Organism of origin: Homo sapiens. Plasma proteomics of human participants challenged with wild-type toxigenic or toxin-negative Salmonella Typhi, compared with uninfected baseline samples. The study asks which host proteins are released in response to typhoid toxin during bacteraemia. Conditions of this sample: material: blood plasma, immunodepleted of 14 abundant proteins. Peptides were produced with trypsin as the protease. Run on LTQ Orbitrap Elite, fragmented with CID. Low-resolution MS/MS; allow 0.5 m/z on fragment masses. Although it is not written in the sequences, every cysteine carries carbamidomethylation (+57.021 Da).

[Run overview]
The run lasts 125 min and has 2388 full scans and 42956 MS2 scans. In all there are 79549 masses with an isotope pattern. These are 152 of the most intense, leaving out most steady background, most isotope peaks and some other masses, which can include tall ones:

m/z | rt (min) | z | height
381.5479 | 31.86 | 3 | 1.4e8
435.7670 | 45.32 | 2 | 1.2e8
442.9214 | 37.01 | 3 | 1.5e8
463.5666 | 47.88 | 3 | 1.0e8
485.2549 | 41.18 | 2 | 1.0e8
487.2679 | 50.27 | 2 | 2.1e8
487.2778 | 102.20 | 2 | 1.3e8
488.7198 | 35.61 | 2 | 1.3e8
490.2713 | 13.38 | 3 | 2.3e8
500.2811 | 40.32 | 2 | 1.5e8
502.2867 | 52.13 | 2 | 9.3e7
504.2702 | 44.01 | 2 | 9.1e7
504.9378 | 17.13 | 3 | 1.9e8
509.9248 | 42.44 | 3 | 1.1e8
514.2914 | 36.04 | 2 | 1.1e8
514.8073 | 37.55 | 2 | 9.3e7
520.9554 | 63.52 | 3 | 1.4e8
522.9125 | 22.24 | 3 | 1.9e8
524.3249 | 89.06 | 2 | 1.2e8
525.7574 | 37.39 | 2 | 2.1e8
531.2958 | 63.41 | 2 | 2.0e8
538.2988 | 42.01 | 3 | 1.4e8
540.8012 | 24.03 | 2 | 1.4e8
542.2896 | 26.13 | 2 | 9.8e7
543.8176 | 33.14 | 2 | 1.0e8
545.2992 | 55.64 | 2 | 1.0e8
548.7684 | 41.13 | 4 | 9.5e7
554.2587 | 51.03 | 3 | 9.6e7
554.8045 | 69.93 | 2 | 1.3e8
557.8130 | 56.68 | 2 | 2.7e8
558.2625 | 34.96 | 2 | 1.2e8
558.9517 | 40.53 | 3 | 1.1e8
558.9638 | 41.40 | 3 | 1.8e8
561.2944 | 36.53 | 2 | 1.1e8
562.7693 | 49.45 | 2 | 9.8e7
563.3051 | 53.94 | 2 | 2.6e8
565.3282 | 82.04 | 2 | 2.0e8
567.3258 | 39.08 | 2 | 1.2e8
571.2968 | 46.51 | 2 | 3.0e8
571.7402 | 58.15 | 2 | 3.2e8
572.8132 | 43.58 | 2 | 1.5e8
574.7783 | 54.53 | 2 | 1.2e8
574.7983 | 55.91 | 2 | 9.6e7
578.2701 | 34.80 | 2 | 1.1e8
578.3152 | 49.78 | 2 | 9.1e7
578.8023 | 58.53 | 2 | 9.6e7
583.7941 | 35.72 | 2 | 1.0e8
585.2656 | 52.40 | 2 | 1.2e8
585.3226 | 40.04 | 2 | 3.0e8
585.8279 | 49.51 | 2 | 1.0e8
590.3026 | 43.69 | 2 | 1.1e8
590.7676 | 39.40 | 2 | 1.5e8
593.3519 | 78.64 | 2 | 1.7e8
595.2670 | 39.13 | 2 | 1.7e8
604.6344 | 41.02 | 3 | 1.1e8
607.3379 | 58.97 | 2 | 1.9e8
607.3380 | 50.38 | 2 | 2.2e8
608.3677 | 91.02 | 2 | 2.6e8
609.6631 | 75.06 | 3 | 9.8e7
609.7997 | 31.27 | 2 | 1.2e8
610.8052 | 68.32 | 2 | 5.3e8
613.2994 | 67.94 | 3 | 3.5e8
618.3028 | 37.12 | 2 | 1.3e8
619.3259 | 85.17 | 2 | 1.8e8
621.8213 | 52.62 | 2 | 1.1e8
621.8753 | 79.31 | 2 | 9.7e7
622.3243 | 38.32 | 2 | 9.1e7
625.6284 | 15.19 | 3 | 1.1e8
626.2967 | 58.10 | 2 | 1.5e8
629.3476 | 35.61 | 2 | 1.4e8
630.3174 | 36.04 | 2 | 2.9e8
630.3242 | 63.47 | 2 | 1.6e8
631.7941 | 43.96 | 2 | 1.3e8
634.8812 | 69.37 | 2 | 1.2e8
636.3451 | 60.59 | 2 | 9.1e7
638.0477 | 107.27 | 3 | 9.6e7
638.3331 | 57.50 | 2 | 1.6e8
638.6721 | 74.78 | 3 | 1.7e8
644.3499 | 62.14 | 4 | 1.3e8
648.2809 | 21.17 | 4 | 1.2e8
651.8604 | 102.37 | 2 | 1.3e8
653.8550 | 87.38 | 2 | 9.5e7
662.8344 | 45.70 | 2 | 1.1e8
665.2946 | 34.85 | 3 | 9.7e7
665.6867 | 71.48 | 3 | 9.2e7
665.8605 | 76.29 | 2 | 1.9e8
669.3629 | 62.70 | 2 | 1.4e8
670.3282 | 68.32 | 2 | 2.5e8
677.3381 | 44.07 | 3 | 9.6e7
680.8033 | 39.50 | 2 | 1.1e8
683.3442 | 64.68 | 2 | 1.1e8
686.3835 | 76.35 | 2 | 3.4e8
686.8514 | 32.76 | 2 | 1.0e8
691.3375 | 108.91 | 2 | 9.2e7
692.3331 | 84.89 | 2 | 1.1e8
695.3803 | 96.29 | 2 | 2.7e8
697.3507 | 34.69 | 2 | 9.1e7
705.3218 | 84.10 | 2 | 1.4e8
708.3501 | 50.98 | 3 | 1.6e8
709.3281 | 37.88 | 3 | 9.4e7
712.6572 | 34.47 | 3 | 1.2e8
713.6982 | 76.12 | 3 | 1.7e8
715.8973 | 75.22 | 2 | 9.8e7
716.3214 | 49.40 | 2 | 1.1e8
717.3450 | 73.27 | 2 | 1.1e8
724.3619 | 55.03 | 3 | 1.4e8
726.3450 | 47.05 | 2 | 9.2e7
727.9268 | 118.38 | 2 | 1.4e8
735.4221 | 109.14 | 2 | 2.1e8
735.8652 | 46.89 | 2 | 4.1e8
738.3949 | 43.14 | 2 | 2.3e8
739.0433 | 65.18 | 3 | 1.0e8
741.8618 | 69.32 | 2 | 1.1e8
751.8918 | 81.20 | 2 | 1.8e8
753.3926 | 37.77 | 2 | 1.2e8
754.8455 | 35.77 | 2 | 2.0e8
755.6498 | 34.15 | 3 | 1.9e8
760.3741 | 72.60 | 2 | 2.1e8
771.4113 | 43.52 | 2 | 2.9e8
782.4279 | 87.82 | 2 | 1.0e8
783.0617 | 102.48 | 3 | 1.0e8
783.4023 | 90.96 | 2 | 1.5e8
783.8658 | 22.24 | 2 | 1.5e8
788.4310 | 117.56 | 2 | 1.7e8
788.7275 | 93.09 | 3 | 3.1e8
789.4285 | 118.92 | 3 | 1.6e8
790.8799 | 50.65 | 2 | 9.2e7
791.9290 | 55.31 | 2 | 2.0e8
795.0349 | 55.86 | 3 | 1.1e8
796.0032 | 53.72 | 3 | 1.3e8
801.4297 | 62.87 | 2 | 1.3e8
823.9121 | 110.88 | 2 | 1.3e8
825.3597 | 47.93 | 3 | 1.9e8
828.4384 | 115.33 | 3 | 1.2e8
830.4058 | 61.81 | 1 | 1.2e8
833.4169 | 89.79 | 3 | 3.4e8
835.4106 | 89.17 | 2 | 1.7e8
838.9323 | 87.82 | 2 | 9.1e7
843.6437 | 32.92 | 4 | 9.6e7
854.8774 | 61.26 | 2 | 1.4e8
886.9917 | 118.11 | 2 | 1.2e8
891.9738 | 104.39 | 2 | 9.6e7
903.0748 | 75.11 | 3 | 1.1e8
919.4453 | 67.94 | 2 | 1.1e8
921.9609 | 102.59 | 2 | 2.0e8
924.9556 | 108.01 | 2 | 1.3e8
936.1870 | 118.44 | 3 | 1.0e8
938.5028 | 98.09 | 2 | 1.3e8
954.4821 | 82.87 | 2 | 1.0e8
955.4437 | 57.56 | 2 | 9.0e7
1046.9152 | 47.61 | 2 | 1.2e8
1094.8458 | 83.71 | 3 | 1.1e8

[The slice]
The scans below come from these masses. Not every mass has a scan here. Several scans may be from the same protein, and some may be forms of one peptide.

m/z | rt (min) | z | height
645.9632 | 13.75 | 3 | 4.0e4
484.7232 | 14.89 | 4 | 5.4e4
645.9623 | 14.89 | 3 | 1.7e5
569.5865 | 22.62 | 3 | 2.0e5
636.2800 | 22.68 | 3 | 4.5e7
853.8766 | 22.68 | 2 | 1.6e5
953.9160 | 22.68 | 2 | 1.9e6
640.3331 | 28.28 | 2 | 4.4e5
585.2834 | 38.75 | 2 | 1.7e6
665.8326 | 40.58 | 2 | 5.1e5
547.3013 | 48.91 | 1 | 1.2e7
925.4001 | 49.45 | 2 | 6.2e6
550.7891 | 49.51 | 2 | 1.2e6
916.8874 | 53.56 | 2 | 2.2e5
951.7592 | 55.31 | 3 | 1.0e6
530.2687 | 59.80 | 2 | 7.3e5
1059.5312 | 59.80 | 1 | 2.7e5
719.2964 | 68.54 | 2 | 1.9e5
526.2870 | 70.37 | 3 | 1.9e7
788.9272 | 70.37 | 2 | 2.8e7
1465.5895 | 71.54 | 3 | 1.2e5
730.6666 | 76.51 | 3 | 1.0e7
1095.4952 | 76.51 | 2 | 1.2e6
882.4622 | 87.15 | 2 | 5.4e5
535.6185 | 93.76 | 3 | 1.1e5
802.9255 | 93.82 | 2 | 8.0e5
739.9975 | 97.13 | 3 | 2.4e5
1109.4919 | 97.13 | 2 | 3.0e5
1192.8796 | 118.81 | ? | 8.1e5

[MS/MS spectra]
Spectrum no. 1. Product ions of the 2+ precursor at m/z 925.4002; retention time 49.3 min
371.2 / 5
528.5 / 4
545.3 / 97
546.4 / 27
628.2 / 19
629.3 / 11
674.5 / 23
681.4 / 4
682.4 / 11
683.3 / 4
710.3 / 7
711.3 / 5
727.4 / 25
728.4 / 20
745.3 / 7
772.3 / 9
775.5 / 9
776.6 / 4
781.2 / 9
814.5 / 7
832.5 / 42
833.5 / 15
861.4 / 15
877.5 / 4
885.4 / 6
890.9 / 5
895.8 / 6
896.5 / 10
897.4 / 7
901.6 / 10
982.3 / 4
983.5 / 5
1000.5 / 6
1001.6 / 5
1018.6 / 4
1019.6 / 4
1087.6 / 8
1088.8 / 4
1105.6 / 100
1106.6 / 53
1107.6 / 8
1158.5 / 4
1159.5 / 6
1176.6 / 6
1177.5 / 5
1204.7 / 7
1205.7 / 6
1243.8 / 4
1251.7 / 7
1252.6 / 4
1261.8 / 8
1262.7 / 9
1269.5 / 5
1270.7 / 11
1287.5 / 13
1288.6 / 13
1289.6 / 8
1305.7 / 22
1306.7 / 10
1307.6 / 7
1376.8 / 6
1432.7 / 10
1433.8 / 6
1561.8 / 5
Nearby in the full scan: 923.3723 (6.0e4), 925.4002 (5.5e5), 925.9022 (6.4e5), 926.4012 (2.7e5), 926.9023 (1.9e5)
Assigned peaks: 545.3 [y4] | 674.5 [y5 +E] | 775.5 [y6 +T] | 832.5 [y7 +G] | 1105.6 [y9 +WS] | 1204.7 [y10 +V] | 1261.8 [y11 +G] | 1432.7 [y13 +GN] | 781.2 [y14++ +Q] | 745.3 [b7] | 1018.6 [b9 +WS] | 1176.6 [b11 +GT] | 1305.7 [b12 +E] | 814.5 [y7-H2O] | 901.6 [y8-H2O] | 1087.6 [y9-H2O] | 1243.8 [y11-H2O] | 628.2 [b6-H2O] | 727.4 [b7-H2O] | 1000.5 [b9-H2O] | 1158.5 [b11-H2O] | 1159.5 [b11-NH3] | 1288.6 [b12-NH3] | 546.4 [y4 M+1] | 776.6 [y6 M+1] | 833.5 [y7 M+1] | 1088.8 [y9-H2O M+1] | 1106.6 [y9 M+1] | 1177.5 [b11 M+1] | 1205.7 [y10 M+1] | 1289.6 [b12-NH3 M+1] | 1306.7 [b12 M+1] | 1433.8 [y13 M+1]
Sequence: ECQGNGVWSGTEPICR [0.99]
Source protein: Complement C2 (C2, P06681)

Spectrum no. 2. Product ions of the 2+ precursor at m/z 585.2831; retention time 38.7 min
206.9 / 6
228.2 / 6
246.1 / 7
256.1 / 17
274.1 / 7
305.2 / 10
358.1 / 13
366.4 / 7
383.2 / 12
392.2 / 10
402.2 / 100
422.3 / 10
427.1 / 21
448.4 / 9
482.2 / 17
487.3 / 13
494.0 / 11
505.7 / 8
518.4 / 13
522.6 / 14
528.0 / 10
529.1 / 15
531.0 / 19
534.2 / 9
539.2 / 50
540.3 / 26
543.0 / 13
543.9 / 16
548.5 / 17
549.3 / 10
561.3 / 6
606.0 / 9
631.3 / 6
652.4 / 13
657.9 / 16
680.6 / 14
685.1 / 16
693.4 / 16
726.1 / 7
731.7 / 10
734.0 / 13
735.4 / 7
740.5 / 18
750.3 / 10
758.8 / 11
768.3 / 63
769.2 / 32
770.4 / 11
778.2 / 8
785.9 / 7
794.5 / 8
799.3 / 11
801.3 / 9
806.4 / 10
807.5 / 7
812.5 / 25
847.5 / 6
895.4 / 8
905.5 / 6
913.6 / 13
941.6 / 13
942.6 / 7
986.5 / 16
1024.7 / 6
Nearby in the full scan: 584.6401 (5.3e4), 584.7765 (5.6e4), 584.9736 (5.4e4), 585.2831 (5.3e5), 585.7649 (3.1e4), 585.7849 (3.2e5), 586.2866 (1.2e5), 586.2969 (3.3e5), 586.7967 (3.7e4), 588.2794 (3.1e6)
Assigned peaks: 305.2 [y3 +GTK] | 402.2 [y4 +P] | 539.2 [y5 +H] | 652.4 [y6 +L] | 812.5 [y7 +C] | 941.6 [y8 +E] | 528.0 [y9++ +L] | 358.1 [b3 +(fo)-SLE] | 631.3 [b5 +CL] | 768.3 [b6 +H] | 794.5 [y7-H2O] | 750.3 [b6-H2O] | 847.5 [b7-H2O] | 769.2 [b6 M+1] | 942.6 [y8 M+1]
Sequence: (fo)-SLECLHPGTK [0.85]; alternatively something else [0.15]
Source protein: Complement factor I (CFI, P05156)

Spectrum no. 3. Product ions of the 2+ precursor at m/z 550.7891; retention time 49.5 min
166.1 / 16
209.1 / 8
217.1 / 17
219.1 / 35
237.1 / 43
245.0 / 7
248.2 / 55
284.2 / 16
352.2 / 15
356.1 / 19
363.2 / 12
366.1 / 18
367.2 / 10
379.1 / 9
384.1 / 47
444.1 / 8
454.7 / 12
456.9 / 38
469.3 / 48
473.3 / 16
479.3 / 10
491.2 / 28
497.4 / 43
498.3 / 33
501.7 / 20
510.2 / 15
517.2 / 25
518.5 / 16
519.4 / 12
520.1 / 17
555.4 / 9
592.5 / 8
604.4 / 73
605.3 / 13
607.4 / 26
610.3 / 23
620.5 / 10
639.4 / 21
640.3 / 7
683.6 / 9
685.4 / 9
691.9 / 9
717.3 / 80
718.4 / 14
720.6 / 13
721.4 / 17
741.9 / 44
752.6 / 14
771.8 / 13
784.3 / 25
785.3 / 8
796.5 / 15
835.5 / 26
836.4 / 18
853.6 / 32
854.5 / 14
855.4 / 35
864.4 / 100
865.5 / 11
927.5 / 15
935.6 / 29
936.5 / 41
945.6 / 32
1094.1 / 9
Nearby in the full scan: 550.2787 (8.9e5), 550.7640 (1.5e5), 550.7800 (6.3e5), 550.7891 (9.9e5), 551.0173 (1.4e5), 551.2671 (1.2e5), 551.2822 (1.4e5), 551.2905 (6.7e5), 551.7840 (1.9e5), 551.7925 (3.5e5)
Assigned peaks: 248.2 [y2 +TK] | 363.2 [y3 +D] | 491.2 [y4 +Q] | 604.4 [y5 +L] | 717.3 [y6 +I] | 864.4 [y7 +F] | 935.6 [y8 +A] | 166.1 [b1 +(fo)-H] | 237.1 [b2 +A] | 384.1 [b3 +F] | 497.4 [b4 +I] | 610.3 [b5 +L] | 853.6 [b7 +QD] | 219.1 [b2-H2O] | 366.1 [b3-H2O] | 479.3 [b4-H2O] | 592.5 [b5-H2O] | 721.4 [b6-NH3] | 835.5 [b7-H2O] | 936.5 [b8-H2O] | 209.1 [a2] | 356.1 [a3] | 605.3 [y5 M+1] | 718.4 [y6 M+1] | 854.5 [b7 M+1] | 865.5 [y7 M+1]
Sequence: (fo)-HAFILQDTK [0.90]
Source protein: Complement C2 (C2, P06681)

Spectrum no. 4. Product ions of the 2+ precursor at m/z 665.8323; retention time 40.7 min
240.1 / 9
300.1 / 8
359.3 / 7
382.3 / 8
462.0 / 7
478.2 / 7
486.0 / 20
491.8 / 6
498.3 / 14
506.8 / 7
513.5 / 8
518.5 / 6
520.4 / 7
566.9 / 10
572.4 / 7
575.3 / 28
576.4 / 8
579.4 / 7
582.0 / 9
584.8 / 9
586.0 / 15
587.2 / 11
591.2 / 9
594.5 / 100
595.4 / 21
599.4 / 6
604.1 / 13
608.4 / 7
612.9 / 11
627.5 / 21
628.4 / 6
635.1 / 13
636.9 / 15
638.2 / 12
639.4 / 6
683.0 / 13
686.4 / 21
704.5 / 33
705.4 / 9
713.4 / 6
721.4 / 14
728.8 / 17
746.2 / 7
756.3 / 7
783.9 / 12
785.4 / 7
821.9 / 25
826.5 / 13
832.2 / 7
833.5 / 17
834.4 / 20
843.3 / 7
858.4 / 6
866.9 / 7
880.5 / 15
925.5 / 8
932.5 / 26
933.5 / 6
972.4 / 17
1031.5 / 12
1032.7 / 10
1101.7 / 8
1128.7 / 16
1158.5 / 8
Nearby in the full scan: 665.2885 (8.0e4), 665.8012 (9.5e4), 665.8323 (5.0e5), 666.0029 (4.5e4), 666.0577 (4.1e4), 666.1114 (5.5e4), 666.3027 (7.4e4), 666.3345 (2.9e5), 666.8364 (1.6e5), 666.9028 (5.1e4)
Assigned peaks: 359.3 [y3 +LAR] | 575.3 [y5 +SE] | 704.5 [y6 +E] | 833.5 [y7 +E] | 932.5 [y8 +V] | 1031.5 [y9 +V] | 594.5 [y10++ +R] | 300.1 [b2 +(fo)-DR] | 498.3 [b4 +VV] | 627.5 [b5 +E] | 756.3 [b6 +E] | 843.3 [b7 +S] | 972.4 [b8 +E] | 686.4 [y6-H2O] | 382.3 [b3-NH3] | 826.5 [b7-NH3] | 599.4 [a5] | 576.4 [y5 M+1] | 628.4 [b5 M+1] | 705.4 [y6 M+1] | 933.5 [y8 M+1]
Sequence: (fo)-DRVVEESELAR [0.80]; alternatively something else [0.20]
Source protein: Complement component C9 (C9, P02748), if the peptide is right

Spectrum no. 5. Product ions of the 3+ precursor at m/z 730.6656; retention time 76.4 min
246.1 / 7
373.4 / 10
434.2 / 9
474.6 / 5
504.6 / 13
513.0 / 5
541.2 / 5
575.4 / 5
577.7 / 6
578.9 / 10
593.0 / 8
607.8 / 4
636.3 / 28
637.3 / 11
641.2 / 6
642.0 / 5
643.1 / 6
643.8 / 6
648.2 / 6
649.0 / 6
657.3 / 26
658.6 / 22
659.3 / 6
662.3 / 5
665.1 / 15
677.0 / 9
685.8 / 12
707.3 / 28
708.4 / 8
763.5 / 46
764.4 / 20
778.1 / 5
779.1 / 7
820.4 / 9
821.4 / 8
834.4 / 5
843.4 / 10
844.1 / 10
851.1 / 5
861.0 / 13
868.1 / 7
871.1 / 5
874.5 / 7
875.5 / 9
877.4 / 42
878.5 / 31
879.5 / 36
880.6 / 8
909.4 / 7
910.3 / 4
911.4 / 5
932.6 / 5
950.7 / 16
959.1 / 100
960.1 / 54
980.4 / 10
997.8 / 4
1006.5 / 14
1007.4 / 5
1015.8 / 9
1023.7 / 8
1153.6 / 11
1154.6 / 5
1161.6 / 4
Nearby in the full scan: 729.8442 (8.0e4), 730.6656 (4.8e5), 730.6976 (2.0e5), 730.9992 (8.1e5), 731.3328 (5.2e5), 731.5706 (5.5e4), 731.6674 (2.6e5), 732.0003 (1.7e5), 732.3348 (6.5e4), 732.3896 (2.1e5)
Assigned peaks: 636.3 [y5] | 707.3 [y6 +A] | 820.4 [y7 +I] | 877.4 [y8 +G] | 1006.5 [y9 +E] | 1153.6 [y10 +F] | 763.5 [y13++ +PFK] | 843.4 [y14++ +C] | 959.1 [y16++ +CA] | 1015.8 [y17++ +L] | 434.2 [b3 +CLC] | 665.1 [b5 +AC] | 909.4 [b7 +PF] | 593.0 [b9++ +KF] | 657.3 [b10++ +E] | 685.8 [b11++ +G] | 834.4 [y14-H2O++] | 246.1 [a2] | 637.3 [y5 M+1] | 708.4 [y6 M+1] | 910.3 [b7 M+1] | 1007.4 [y9 M+1] | 1154.6 [y10 M+1]
Sequence: CLCACPFKFEGIACEISK [0.99]
Source protein: Complement component C9 (C9, P02748)

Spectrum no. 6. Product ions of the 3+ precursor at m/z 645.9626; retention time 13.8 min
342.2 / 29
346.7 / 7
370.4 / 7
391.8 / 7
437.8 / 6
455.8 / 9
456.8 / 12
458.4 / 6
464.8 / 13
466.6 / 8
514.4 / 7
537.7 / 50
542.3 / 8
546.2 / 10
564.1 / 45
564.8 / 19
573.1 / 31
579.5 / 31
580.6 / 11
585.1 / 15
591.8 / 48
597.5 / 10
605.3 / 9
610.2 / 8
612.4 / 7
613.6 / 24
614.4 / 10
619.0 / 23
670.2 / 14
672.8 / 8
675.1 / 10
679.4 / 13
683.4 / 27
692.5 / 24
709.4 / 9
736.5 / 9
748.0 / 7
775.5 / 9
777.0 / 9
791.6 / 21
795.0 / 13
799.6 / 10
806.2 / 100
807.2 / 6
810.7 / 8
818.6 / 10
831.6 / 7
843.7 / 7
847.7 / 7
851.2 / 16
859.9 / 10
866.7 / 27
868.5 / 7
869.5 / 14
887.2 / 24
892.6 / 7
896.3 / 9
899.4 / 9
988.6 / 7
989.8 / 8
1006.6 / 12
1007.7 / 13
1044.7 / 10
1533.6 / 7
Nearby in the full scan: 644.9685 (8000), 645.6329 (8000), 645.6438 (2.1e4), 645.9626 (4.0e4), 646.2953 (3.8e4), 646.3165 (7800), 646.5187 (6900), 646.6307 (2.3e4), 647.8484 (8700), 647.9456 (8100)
Assigned peaks: 579.5 [y5] | 692.5 [y6 +I] | 346.7 [y6++] | 791.6 [y7 +V] | 892.6 [y8 +T] | 1006.6 [y10 +GG] | 573.1 [b10++] | 679.4 [b12++ +VI] | 437.8 [y8-H2O++] | 988.6 [y10-H2O] | 597.5 [b16+++ or y16-H2O+++] | 580.6 [y5 M+1]
Sequence: KCHTCQN(deam)GGTVILM(ox)DGK [0.75]; alternatively KCHTCQ(deam)NGGTVILM(ox)DGK [0.05]; alternatively something else [0.20]
Source protein: Complement component C9 (C9, P02748), if the peptide is right

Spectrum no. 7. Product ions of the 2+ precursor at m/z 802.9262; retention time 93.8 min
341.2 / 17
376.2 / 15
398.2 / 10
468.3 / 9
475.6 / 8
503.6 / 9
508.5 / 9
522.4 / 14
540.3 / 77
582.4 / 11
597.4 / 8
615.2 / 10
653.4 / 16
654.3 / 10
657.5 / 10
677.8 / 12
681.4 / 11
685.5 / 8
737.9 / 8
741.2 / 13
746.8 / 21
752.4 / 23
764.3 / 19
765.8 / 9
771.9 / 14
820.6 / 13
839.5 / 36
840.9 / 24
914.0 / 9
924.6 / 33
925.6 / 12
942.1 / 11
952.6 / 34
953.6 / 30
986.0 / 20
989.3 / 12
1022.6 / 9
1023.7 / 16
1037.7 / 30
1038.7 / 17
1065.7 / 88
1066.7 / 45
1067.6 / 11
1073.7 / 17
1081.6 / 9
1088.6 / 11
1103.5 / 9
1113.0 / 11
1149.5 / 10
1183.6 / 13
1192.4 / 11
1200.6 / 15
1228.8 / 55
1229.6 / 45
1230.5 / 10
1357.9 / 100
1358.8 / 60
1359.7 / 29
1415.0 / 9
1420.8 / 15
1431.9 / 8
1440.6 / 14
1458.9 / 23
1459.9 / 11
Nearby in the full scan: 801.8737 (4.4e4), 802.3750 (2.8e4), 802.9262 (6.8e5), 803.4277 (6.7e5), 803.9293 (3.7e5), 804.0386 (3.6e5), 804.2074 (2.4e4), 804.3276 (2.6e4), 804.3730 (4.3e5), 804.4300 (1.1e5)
Assigned peaks: 540.3 [y4] | 924.6 [y8] | 1023.7 [y9 +V] | 1420.8 [y12 +PWN] | 468.3 [b3 +(fo)-RPW] | 582.4 [b4 +N] | 681.4 [b5 +V] | 752.4 [b6 +A] | 839.5 [b7 +S] | 952.6 [b8 +L] | 1065.7 [b9 +I] | 1228.8 [b10 +Y] | 1357.9 [b11 +E] | 1458.9 [b12 +T] | 522.4 [y4-H2O] | 653.4 [y5 or a5] | 925.6 [y8 M+1] | 1066.7 [b9 M+1] | 1229.6 [b10 M+1] | 1358.8 [b11 M+1] | 1459.9 [b12 M+1]
Sequence: (fo)-RPWNVASLIYETK [0.75]; alternatively something else [0.25]
Source protein: Complement component C9 (C9, P02748), if the peptide is right

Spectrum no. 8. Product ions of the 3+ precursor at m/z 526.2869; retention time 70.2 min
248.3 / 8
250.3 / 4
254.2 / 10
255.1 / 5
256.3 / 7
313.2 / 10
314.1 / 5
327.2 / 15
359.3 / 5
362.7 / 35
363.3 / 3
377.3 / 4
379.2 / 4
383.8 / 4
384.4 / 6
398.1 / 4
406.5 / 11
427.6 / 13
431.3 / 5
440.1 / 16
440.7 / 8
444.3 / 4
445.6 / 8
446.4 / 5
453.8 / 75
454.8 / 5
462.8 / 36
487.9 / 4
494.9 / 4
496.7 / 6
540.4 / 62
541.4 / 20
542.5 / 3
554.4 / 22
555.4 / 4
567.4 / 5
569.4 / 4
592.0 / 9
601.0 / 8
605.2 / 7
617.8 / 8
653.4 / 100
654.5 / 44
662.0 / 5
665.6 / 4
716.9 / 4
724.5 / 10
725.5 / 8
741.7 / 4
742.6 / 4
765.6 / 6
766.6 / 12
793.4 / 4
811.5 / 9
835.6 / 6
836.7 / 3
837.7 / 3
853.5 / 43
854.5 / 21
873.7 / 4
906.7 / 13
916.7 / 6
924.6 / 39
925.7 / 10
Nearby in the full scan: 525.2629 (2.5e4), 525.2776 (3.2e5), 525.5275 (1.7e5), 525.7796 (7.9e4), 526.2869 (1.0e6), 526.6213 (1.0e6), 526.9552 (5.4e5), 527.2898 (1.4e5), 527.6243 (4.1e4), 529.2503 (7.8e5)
Assigned peaks: 248.3 [y2 +TK] | 377.3 [y3 +E] | 540.4 [y4 +Y] | 766.6 [y6 +LI] | 383.8 [y6++] | 853.5 [y7 +S] | 427.6 [y7++] | 569.4 [y10++ +NVA] | 254.2 [b2 +RP] | 554.4 [b4 +WN] | 724.5 [b6 +VA] | 362.7 [b6++] | 811.5 [b7 +S] | 406.5 [b7++] | 601.0 [b10++ +LIY] | 665.6 [b11++ +E] | 359.3 [y3-H2O] | 793.4 [b7-H2O] | 592.0 [b10-H2O++] | 327.2 [b5++ or y5++] | 453.8 [b8-H2O++ or y8-H2O++] | 462.8 [y8++ or b8++] | 653.4 [y5 or b5] | 924.6 [y8 or b8] | 541.4 [y4 M+1] | 555.4 [b4 M+1] | 854.5 [y7 M+1]
Sequence: RPWNVASLIYETK [0.99]
Source protein: Complement component C9 (C9, P02748)

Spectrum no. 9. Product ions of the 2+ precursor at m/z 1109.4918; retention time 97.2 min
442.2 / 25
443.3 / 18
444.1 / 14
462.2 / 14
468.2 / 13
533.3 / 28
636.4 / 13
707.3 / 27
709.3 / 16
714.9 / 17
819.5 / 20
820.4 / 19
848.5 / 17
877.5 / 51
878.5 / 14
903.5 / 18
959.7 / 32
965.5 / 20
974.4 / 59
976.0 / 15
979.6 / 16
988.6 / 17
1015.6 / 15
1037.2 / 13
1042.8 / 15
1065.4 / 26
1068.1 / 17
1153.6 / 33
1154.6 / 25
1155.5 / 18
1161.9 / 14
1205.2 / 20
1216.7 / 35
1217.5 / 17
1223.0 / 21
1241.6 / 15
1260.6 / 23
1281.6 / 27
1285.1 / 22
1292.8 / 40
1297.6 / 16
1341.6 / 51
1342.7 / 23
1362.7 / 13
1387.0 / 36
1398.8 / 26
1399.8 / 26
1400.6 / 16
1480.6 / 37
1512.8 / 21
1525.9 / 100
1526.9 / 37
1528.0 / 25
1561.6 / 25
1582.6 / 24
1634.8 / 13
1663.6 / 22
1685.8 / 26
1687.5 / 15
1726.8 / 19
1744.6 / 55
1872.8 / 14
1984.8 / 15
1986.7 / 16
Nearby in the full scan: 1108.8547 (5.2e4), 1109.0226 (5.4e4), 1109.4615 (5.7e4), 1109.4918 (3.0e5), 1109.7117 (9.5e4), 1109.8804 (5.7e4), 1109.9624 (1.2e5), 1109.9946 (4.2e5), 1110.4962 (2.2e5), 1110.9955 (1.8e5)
Compared with scan 5, the neutral mass is about 27.99 Da heavier. Shared peaks include scan 5's y5, y6, y8, y10 and y17++. Moved by the same mass: that scan's b3 to 462.2.
Assigned peaks: 636.4 [y5] | 707.3 [y6 +A] | 877.5 [y8 +GI] | 1153.6 [y10 +FE] | 1281.6 [y11 +K] | 714.9 [y12++ +F] | 1525.9 [y13 +P] | 1685.8 [y14 +C] | 1015.6 [y17++ +LCA] | 462.2 [b3 +(fo)-CLC] | 533.3 [b4 +A] | 1065.4 [b8] | 1341.6 [b10 +FE] | 1398.8 [b11 +G] | 1582.6 [b13 +IA] | 1984.8 [b16 +CEI] | 988.6 [y9-H2O] | 878.5 [y8 M+1] | 1154.6 [y10 M+1] | 1342.7 [b10 M+1] | 1399.8 [b11 M+1] | 1526.9 [y13 M+1]
Sequence: (fo)-CLCACPFKFEGIACEISK [0.90]
Source protein: Complement component C9 (C9, P02748)

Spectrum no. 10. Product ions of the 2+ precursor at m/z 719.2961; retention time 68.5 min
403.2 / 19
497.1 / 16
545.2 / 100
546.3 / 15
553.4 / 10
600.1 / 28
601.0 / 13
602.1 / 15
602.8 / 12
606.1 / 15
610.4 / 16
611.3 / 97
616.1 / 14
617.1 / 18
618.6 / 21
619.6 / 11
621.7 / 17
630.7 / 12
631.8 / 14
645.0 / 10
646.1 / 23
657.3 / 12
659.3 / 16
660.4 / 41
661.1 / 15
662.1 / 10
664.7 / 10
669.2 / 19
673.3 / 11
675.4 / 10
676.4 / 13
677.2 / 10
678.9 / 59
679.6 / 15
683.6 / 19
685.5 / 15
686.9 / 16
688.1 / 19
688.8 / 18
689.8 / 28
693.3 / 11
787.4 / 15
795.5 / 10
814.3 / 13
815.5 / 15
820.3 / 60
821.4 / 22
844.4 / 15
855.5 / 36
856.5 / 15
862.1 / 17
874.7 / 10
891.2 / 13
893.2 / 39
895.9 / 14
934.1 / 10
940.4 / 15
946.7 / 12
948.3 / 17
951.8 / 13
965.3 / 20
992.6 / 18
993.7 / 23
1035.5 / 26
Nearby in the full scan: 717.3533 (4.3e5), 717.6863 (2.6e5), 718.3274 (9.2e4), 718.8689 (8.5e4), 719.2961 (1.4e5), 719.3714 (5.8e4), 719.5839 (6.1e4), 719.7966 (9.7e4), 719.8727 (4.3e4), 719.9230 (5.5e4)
Assigned peaks: 545.2 [y4] | 660.4 [y5 +D] | 820.3 [y6 +C] | 948.3 [y7 +Q] | 1035.5 [y8 +S] | 611.3 [y9++ +W] | 403.2 [b3 +SEW] | 893.2 [b7] | 546.3 [y4 M+1] | 821.4 [y6 M+1]
Sequence: SEWSQCDPCLR [0.99]
Source protein: Complement component C9 (C9, P02748)

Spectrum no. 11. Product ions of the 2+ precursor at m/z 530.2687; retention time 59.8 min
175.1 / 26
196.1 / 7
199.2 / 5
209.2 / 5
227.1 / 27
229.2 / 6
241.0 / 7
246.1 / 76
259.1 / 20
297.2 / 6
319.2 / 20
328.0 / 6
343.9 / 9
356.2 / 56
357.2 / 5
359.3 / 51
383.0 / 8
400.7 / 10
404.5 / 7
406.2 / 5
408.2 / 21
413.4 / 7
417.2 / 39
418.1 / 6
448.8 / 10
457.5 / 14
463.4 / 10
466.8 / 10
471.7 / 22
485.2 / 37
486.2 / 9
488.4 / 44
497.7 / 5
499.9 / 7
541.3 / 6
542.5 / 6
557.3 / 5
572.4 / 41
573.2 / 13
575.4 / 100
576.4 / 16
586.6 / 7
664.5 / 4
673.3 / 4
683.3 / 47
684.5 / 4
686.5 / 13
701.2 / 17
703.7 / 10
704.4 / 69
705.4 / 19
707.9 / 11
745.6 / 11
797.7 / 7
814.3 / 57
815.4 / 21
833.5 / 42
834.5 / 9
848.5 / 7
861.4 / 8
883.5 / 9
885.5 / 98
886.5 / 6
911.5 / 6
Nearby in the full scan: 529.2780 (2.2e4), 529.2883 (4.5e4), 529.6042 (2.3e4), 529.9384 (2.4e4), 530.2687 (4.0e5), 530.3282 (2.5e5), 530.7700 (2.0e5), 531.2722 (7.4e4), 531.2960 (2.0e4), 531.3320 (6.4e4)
Assigned peaks: 175.1 [y1 +R] | 246.1 [y2 +A] | 359.3 [y3 +L] | 488.4 [y4 +E] | 575.4 [y5 +S] | 704.4 [y6 +E] | 833.5 [y7 +E] | 417.2 [y7++] | 466.8 [y8++ +V] | 227.1 [b2 +(fo)-VV] | 356.2 [b3 +E] | 485.2 [b4 +E] | 572.4 [b5 +S] | 701.2 [b6 +E] | 814.3 [b7 +L] | 885.5 [b8 +A] | 229.2 [y2-NH3] | 557.3 [y5-H2O] | 343.9 [y6-H2O++] | 209.2 [b2-H2O] | 683.3 [b6-H2O] | 199.2 [a2] | 673.3 [a6] | 357.2 [b3 M+1] | 486.2 [b4 M+1] | 573.2 [b5 M+1] | 576.4 [y5 M+1] | 684.5 [b6-H2O M+1] | 705.4 [y6 M+1] | 834.5 [y7 M+1] | 886.5 [b8 M+1]
Sequence: (fo)-VVEESELAR [0.90]
Source protein: Complement component C9 (C9, P02748)

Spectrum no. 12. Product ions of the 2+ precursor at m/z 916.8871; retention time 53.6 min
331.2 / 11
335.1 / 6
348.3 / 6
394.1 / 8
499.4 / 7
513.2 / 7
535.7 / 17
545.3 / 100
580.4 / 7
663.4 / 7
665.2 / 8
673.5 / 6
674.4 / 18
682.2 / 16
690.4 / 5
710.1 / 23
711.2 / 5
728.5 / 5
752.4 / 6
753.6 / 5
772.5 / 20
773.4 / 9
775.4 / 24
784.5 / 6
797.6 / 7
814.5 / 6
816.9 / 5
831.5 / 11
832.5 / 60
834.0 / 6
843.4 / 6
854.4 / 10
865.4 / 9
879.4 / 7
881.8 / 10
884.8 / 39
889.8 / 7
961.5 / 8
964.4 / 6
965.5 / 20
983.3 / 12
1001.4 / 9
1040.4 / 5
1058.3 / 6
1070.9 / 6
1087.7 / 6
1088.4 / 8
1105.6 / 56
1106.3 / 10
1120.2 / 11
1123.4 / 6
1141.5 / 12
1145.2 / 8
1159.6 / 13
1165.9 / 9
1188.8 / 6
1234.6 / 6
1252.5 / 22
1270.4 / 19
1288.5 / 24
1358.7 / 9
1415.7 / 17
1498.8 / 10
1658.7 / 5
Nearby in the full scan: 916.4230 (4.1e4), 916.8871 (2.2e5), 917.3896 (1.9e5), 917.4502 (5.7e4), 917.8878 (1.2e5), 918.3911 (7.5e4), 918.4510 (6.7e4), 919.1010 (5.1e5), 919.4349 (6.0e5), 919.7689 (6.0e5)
Relative to scan 1, the neutral mass is about 17.03 Da lighter. The peaks in common include scan 1's y4, y5, y6, y7 and y9. Shifted by that mass, divided by the ion's charge: scan 1's b9 to 1001.4, b11 to 1159.6, b12 to 1288.5, y13 to 1415.7, y14++ to 772.5.
Assigned peaks: 335.1 [y2 +CR] | 545.3 [y4 +PI] | 674.4 [y5 +E] | 775.4 [y6 +T] | 832.5 [y7 +G] | 1105.6 [y9 +WS] | 1358.7 [y12 +N(-nh3)GV] | 1415.7 [y13 +G] | 772.5 [y14++ +Q] | 1001.4 [b9] | 1058.3 [b10 +G] | 1159.6 [b11 +T] | 1288.5 [b12 +E] | 1498.8 [b14 +PI] | 1658.7 [b15 +C] | 814.5 [y7-H2O] | 1087.7 [y9-H2O] | 1088.4 [y9-NH3] | 843.4 [y15-H2O++] | 983.3 [b9-H2O] | 1040.4 [b10-H2O] | 1141.5 [b11-H2O]
Sequence: ECQGN(-nh3)GVWSGTEPICR [0.70]; alternatively something else [0.30]
Source protein: Complement C2 (C2, P06681), if the peptide is right

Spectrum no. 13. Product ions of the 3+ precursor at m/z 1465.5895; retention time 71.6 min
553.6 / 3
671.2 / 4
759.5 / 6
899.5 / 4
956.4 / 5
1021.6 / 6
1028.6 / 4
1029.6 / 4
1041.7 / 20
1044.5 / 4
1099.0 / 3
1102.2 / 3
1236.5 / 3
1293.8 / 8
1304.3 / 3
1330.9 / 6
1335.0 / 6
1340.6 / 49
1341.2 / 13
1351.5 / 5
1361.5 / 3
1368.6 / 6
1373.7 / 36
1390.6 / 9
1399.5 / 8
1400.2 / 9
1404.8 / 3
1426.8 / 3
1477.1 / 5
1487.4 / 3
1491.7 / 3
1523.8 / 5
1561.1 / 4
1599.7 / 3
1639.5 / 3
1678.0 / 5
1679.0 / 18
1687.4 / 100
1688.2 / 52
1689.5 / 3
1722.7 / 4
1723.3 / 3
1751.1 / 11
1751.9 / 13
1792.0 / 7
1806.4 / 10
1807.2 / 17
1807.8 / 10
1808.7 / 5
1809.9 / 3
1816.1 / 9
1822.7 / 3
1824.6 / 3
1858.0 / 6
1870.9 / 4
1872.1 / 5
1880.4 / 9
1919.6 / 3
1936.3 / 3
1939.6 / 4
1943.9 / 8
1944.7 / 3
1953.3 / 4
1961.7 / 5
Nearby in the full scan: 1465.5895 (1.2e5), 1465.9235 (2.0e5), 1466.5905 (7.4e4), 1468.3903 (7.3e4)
Assigned peaks: 671.2 [y5] | 899.5 [y7 +DL] | 1028.6 [y8 +E] | 956.4 [y15++] | 1099.0 [y18++ +DGL] | 1236.5 [y20++ +CD] | 1293.8 [y21++ +N] | 1399.5 [y23++ +PD] | 1687.4 [y28++] | 1722.7 [y29++ +A] | 1751.1 [y30++ +G] | 1340.6 [y34+++] | 1373.7 [y35+++ +V] | 1021.6 [b9] | 1943.9 [b33++] | 1390.6 [y23-H2O++] | 1679.0 [y28-NH3++] | 1041.7 [y17++ or b18++]
Sequence: LYVPYEQGAPCASCPDNCDDGLCTNGCKYEDLYSNCK picked at isotope +1 [0.75]; alternatively LYVPYEQGAPCASCPDN(deam)CDDGLCTNGCKYEDLYSNCK [0.05]; alternatively something else [0.20]
Source protein: Cysteine-rich secretory protein 3 (CRISP3, P54108)

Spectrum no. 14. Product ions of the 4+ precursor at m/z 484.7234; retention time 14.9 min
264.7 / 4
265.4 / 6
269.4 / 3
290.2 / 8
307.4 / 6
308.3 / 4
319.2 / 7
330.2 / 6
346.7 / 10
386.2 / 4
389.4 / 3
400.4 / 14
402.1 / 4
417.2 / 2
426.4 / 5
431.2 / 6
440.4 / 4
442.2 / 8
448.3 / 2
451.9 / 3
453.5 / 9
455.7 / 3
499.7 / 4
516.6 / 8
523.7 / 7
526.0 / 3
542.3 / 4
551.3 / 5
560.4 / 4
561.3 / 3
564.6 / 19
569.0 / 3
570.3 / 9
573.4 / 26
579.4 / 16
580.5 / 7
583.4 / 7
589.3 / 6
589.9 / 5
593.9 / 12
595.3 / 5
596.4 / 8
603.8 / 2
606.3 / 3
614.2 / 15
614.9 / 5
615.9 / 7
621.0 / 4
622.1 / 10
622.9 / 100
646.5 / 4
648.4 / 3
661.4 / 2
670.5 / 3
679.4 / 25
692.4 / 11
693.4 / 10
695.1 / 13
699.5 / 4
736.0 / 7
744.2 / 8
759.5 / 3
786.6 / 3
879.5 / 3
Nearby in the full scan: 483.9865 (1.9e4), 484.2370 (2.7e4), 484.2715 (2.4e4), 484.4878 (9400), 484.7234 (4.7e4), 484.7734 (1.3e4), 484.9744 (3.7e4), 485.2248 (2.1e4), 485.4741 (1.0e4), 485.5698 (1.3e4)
Assigned peaks: 319.2 [y3 +DGK] | 579.4 [y5 +LM(ox)] | 290.2 [y5++] | 692.4 [y6 +I] | 346.7 [y6++] | 426.4 [b3 +KCH] | 573.4 [b10++] | 622.9 [b11++ +V] | 679.4 [b12++ +I] | 453.5 [b12+++] | 580.5 [y5 M+1]
Sequence: KCHTCQN(deam)GGTVILM(ox)DGK [0.90]; alternatively KCHTCQ(deam)NGGTVILM(ox)DGK [0.05]
Source protein: Complement component C9 (C9, P02748)

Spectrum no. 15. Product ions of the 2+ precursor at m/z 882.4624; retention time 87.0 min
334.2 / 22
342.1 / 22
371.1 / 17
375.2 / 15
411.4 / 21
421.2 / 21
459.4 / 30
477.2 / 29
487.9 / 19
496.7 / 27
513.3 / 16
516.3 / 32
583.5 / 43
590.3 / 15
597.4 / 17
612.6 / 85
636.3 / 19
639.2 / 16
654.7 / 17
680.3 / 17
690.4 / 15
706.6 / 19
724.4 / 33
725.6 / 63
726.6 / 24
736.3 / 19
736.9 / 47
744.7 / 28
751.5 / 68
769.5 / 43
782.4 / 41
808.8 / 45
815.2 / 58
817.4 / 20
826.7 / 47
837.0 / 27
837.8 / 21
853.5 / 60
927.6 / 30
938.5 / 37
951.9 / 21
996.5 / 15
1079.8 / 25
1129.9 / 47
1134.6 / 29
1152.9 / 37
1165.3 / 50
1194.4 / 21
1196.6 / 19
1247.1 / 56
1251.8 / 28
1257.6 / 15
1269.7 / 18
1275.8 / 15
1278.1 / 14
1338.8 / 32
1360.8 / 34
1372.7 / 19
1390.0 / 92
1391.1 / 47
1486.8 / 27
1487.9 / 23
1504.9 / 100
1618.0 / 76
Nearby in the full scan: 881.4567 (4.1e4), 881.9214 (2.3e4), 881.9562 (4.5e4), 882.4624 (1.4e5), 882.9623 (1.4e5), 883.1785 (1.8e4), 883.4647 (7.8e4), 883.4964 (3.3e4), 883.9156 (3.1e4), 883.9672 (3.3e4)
Assigned peaks: 938.5 [y8] | 1152.9 [y10 +LT] | 1251.8 [y11 +V] | 612.6 [b5] | 725.6 [b6 +L] | 826.7 [b7 +T] | 927.6 [b8 +T] | 1390.0 [b12] | 1504.9 [b13 +D] | 1618.0 [b14 +I] | 726.6 [b6 M+1] | 1391.1 [b12 M+1]
Sequence: (fo)-NRDVVLTTTFVDDIK [0.65]; alternatively something else [0.35]
Source protein: Complement component C9 (C9, P02748), if the peptide is right

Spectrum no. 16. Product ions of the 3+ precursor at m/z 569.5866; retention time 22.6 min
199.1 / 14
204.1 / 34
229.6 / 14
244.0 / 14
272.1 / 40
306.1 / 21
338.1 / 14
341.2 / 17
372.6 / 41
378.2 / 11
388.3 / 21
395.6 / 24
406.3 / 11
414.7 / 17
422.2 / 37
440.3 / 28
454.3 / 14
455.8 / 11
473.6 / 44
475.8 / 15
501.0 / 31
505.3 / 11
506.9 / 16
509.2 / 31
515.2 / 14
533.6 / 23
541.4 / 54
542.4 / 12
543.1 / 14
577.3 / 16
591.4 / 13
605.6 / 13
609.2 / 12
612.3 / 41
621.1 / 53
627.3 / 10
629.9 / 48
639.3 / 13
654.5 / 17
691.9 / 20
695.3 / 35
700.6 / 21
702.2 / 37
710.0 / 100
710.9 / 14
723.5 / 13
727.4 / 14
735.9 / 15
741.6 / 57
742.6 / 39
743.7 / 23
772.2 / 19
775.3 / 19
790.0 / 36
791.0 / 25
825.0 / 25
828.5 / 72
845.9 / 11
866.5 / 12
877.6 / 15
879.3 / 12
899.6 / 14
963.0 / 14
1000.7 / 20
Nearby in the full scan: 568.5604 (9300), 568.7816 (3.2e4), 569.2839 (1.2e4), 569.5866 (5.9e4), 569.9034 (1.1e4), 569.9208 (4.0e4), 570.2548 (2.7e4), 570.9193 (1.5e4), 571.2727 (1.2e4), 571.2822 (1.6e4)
Assigned peaks: 204.1 [y2 +GK] | 341.2 [y3 +H] | 454.3 [y4 +L] | 541.4 [y5 +S] | 654.5 [y6 +I] | 741.6 [y7 +S] | 828.5 [y8 +S] | 899.6 [y9 +A] | 1000.7 [y10 +T] | 501.0 [y10++] | 629.9 [y12++ +EE] | 710.0 [y13++ +C] | 790.0 [y14++ +C] | 879.3 [b7] | 440.3 [b7++] | 627.3 [b11++] | 542.4 [y5 M+1]
Sequence: QCCEETASSISLHGK [0.99]
Source protein: Complement component C9 (C9, P02748)

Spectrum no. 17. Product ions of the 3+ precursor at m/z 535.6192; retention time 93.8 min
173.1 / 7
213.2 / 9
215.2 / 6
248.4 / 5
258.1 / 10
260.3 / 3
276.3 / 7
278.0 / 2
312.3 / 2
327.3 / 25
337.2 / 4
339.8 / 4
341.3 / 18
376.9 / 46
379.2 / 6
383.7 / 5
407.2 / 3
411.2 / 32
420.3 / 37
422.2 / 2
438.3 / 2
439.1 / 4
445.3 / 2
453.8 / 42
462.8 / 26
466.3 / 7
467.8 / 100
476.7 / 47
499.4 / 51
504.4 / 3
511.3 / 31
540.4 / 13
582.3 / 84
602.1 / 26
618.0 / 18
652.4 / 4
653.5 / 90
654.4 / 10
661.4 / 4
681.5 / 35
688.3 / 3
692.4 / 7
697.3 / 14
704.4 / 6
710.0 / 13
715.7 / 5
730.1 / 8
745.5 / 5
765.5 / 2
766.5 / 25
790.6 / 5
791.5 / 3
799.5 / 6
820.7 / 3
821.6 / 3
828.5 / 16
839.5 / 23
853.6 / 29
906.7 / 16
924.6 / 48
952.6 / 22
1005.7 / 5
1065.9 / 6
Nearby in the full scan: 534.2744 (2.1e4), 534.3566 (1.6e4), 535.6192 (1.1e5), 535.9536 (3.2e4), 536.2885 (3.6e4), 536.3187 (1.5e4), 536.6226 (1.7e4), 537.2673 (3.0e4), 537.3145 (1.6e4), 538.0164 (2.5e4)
Relative to scan 8, the neutral mass is about 28.00 Da heavier. Recurring here: scan 8's y4, y6 and y7. Shifted by that mass, divided by the ion's charge: scan 8's b4 to 582.3, b6++ to 376.9, b7 to 839.5, b7++ to 420.3.
Assigned peaks: 540.4 [y4] | 653.5 [y5 +I] | 327.3 [y5++] | 766.5 [y6 +L] | 853.6 [y7 +S] | 924.6 [y8 +A] | 462.8 [y8++] | 582.3 [b4] | 681.5 [b5 +V] | 341.3 [b5++] | 376.9 [b6++ +A] | 839.5 [b7 +S] | 420.3 [b7++] | 952.6 [b8 +L] | 476.7 [b8++] | 730.1 [b12++] | 1005.7 [y9-H2O] | 654.4 [y5 M+1]
Sequence: (fo)-RPWNVASLIYETK [0.80]; alternatively something else [0.20]
Source protein: Complement component C9 (C9, P02748), if the peptide is right

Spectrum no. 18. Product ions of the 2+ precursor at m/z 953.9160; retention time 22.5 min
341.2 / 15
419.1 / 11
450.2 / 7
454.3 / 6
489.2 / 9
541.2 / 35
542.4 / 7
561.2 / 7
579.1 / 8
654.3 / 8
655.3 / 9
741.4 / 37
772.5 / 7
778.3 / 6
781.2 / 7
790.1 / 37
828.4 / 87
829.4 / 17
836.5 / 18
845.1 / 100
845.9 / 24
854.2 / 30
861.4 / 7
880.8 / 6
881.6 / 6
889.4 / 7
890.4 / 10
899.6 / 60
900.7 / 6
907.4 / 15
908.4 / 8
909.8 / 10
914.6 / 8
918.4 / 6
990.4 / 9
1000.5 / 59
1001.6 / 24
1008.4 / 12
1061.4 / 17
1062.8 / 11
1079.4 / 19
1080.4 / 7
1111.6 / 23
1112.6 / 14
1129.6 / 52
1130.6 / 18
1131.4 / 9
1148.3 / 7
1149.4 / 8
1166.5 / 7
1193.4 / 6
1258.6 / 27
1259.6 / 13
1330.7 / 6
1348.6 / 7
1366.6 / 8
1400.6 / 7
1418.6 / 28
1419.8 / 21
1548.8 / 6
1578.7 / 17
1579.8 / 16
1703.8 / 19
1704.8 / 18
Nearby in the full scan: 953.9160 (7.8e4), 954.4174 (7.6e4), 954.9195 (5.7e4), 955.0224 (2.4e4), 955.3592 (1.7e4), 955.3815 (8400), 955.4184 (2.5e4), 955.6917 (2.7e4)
Compared with scan 16, this peptide measures about 200.08 Da heavier. Recurring here: scan 16's y4, y5, y6, y7, y8, y9, y10 and y14++. Shifted by that mass: that scan's b7 to 1079.4 (b9 here).
Assigned peaks: 341.2 [y3 +HGK] | 454.3 [y4 +L] | 541.2 [y5 +S] | 654.3 [y6 +I] | 741.4 [y7 +S] | 828.4 [y8 +S] | 899.6 [y9 +A] | 450.2 [y9++] | 1000.5 [y10 +T] | 1129.6 [y11 +E] | 1258.6 [y12 +E] | 1418.6 [y13 +C] | 1578.7 [y14 +C] | 790.1 [y14++] | 854.2 [y15++ +Q] | 918.4 [y16++ +E] | 489.2 [b4] | 778.3 [b6 +CE] | 907.4 [b7 +E] | 1008.4 [b8 +T] | 1079.4 [b9 +A] | 1166.5 [b10 +S] | 1366.6 [b12 +SI] | 1703.8 [b15 +SLH] | 1111.6 [y11-H2O] | 1400.6 [y13-H2O] | 845.1 [y15-H2O++] | 889.4 [b7-H2O] | 890.4 [b7-NH3] | 990.4 [b8-H2O] | 1061.4 [b9-H2O] | 1148.3 [b10-H2O] | 1149.4 [b10-NH3] | 1348.6 [b12-H2O] | 542.4 [y5 M+1] | 829.4 [y8 M+1] | 900.7 [y9 M+1] | 908.4 [b7 M+1] | 1001.6 [y10 M+1] | 1080.4 [b9 M+1] | 1130.6 [y11 M+1] | 1259.6 [y12 M+1] | 1419.8 [y13 M+1] | 1579.8 [y14 M+1] | 1704.8 [b15 M+1]
Sequence: AEQCCEETASSISLHGK [0.99]
Source protein: Complement component C9 (C9, P02748)

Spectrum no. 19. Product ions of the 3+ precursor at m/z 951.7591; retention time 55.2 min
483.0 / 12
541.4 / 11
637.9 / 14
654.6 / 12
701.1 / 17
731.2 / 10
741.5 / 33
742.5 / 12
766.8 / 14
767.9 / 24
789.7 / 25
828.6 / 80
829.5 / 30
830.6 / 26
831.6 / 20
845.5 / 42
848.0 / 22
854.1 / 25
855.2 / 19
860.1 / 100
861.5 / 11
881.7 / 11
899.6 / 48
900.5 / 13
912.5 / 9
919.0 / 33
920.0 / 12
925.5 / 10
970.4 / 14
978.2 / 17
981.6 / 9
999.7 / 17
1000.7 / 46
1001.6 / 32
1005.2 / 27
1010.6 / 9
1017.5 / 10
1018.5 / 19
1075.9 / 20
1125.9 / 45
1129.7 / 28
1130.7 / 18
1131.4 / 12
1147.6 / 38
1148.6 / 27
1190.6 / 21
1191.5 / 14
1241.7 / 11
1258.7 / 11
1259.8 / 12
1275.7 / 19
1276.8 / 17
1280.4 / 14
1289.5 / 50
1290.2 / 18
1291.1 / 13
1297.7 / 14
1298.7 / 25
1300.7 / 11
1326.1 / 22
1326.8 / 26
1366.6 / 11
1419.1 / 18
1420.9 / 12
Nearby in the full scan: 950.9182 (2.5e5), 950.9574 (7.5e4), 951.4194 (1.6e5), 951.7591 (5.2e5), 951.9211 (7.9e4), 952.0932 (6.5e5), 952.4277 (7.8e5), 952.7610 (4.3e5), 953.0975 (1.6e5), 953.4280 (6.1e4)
Against scan 18, this peptide measures about 946.44 Da heavier. Shared peaks include that scan's y5, y6, y7, y8, y9, y10, y11 and y12.
Assigned peaks: 541.4 [y5] | 654.6 [y6 +I] | 741.5 [y7 +S] | 828.6 [y8 +S] | 899.6 [y9 +A] | 1000.7 [y10 +T] | 1129.7 [y11 +E] | 1258.7 [y12 +E] | 1125.9 [y20++] | 1289.5 [y23++ +PTE] | 860.1 [y23+++] | 1147.6 [b10] | 1275.7 [b11 +Q] | 978.2 [b16++] | 1241.7 [y12-NH3] | 854.1 [y15++ or b14-H2O++] | 742.5 [y7 M+1] | 829.5 [y8 M+1] | 900.5 [y9 M+1] | 1001.6 [y10 M+1] | 1130.7 [y11 M+1] | 1148.6 [b10 M+1] | 1276.8 [b11 M+1]
Sequence: (fo)-FTPTETNKAEQCCEETASSISLHGK [0.80]; alternatively FT(fo)PTETNKAEQCCEETASSISLHGK [0.05]; alternatively something else [0.15]
Source protein: Complement component C9 (C9, P02748)

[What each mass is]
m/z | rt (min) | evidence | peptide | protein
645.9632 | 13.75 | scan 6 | KCHTCQN(deam)GGTVILM(ox)DGK (uncertain) | C9, if the peptide is right
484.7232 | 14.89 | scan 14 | KCHTCQN(deam)GGTVILM(ox)DGK (site uncertain) | C9
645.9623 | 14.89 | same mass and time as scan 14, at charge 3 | KCHTCQN(deam)GGTVILM(ox)DGK (site uncertain) | C9
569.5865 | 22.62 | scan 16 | QCCEETASSISLHGK | C9
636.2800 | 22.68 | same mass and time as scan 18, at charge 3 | AEQCCEETASSISLHGK | C9
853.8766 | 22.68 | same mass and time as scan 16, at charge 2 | QCCEETASSISLHGK | C9
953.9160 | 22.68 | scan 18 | AEQCCEETASSISLHGK | C9
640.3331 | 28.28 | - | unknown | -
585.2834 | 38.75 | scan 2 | (fo)-SLECLHPGTK | CFI
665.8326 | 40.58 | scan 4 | (fo)-DRVVEESELAR (uncertain) | C9, if the peptide is right
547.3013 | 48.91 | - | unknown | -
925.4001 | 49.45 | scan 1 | ECQGNGVWSGTEPICR | C2
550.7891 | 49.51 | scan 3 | (fo)-HAFILQDTK | C2
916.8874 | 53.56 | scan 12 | ECQGN(-nh3)GVWSGTEPICR (uncertain) | C2, if the peptide is right
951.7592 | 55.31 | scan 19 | (fo)-FTPTETNKAEQCCEETASSISLHGK (site uncertain) | C9
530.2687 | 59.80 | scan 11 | (fo)-VVEESELAR | C9
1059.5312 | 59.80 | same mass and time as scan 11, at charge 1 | (fo)-VVEESELAR | C9
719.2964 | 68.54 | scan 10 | SEWSQCDPCLR | C9
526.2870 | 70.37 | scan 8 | RPWNVASLIYETK | C9
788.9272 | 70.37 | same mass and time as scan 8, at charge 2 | RPWNVASLIYETK | C9
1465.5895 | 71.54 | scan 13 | LYVPYEQGAPCASCPDNCDDGLCTNGCKYEDLYSNCK picked at isotope +1 (uncertain) | CRISP3
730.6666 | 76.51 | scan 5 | CLCACPFKFEGIACEISK | C9
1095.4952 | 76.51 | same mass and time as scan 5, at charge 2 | CLCACPFKFEGIACEISK | C9
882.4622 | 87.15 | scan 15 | (fo)-NRDVVLTTTFVDDIK (uncertain) | C9, if the peptide is right
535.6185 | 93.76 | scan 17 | (fo)-RPWNVASLIYETK (uncertain) | C9, if the peptide is right
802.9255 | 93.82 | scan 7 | (fo)-RPWNVASLIYETK (uncertain) | C9, if the peptide is right
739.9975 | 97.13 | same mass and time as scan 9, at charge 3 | (fo)-CLCACPFKFEGIACEISK | C9
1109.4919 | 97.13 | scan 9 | (fo)-CLCACPFKFEGIACEISK | C9
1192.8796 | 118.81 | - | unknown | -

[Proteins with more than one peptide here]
- Scans 1 and 3: 2 peptides of Complement C2 (C2, P06681). These scans cover residues 190-205 and 435-443 of its 752 residues. Scan 12 may belong here too.
- Scans 5, 8, 9, 10, 11, 14, 16, 18 and 19: 8 peptides of Complement component C9 (C9, P02748). These scans cover residues 49-59, 146-154, 195-207, 243-267 and 509-543 of its 559 residues. Scans 4, 6, 7, 15 and 17 may belong here too.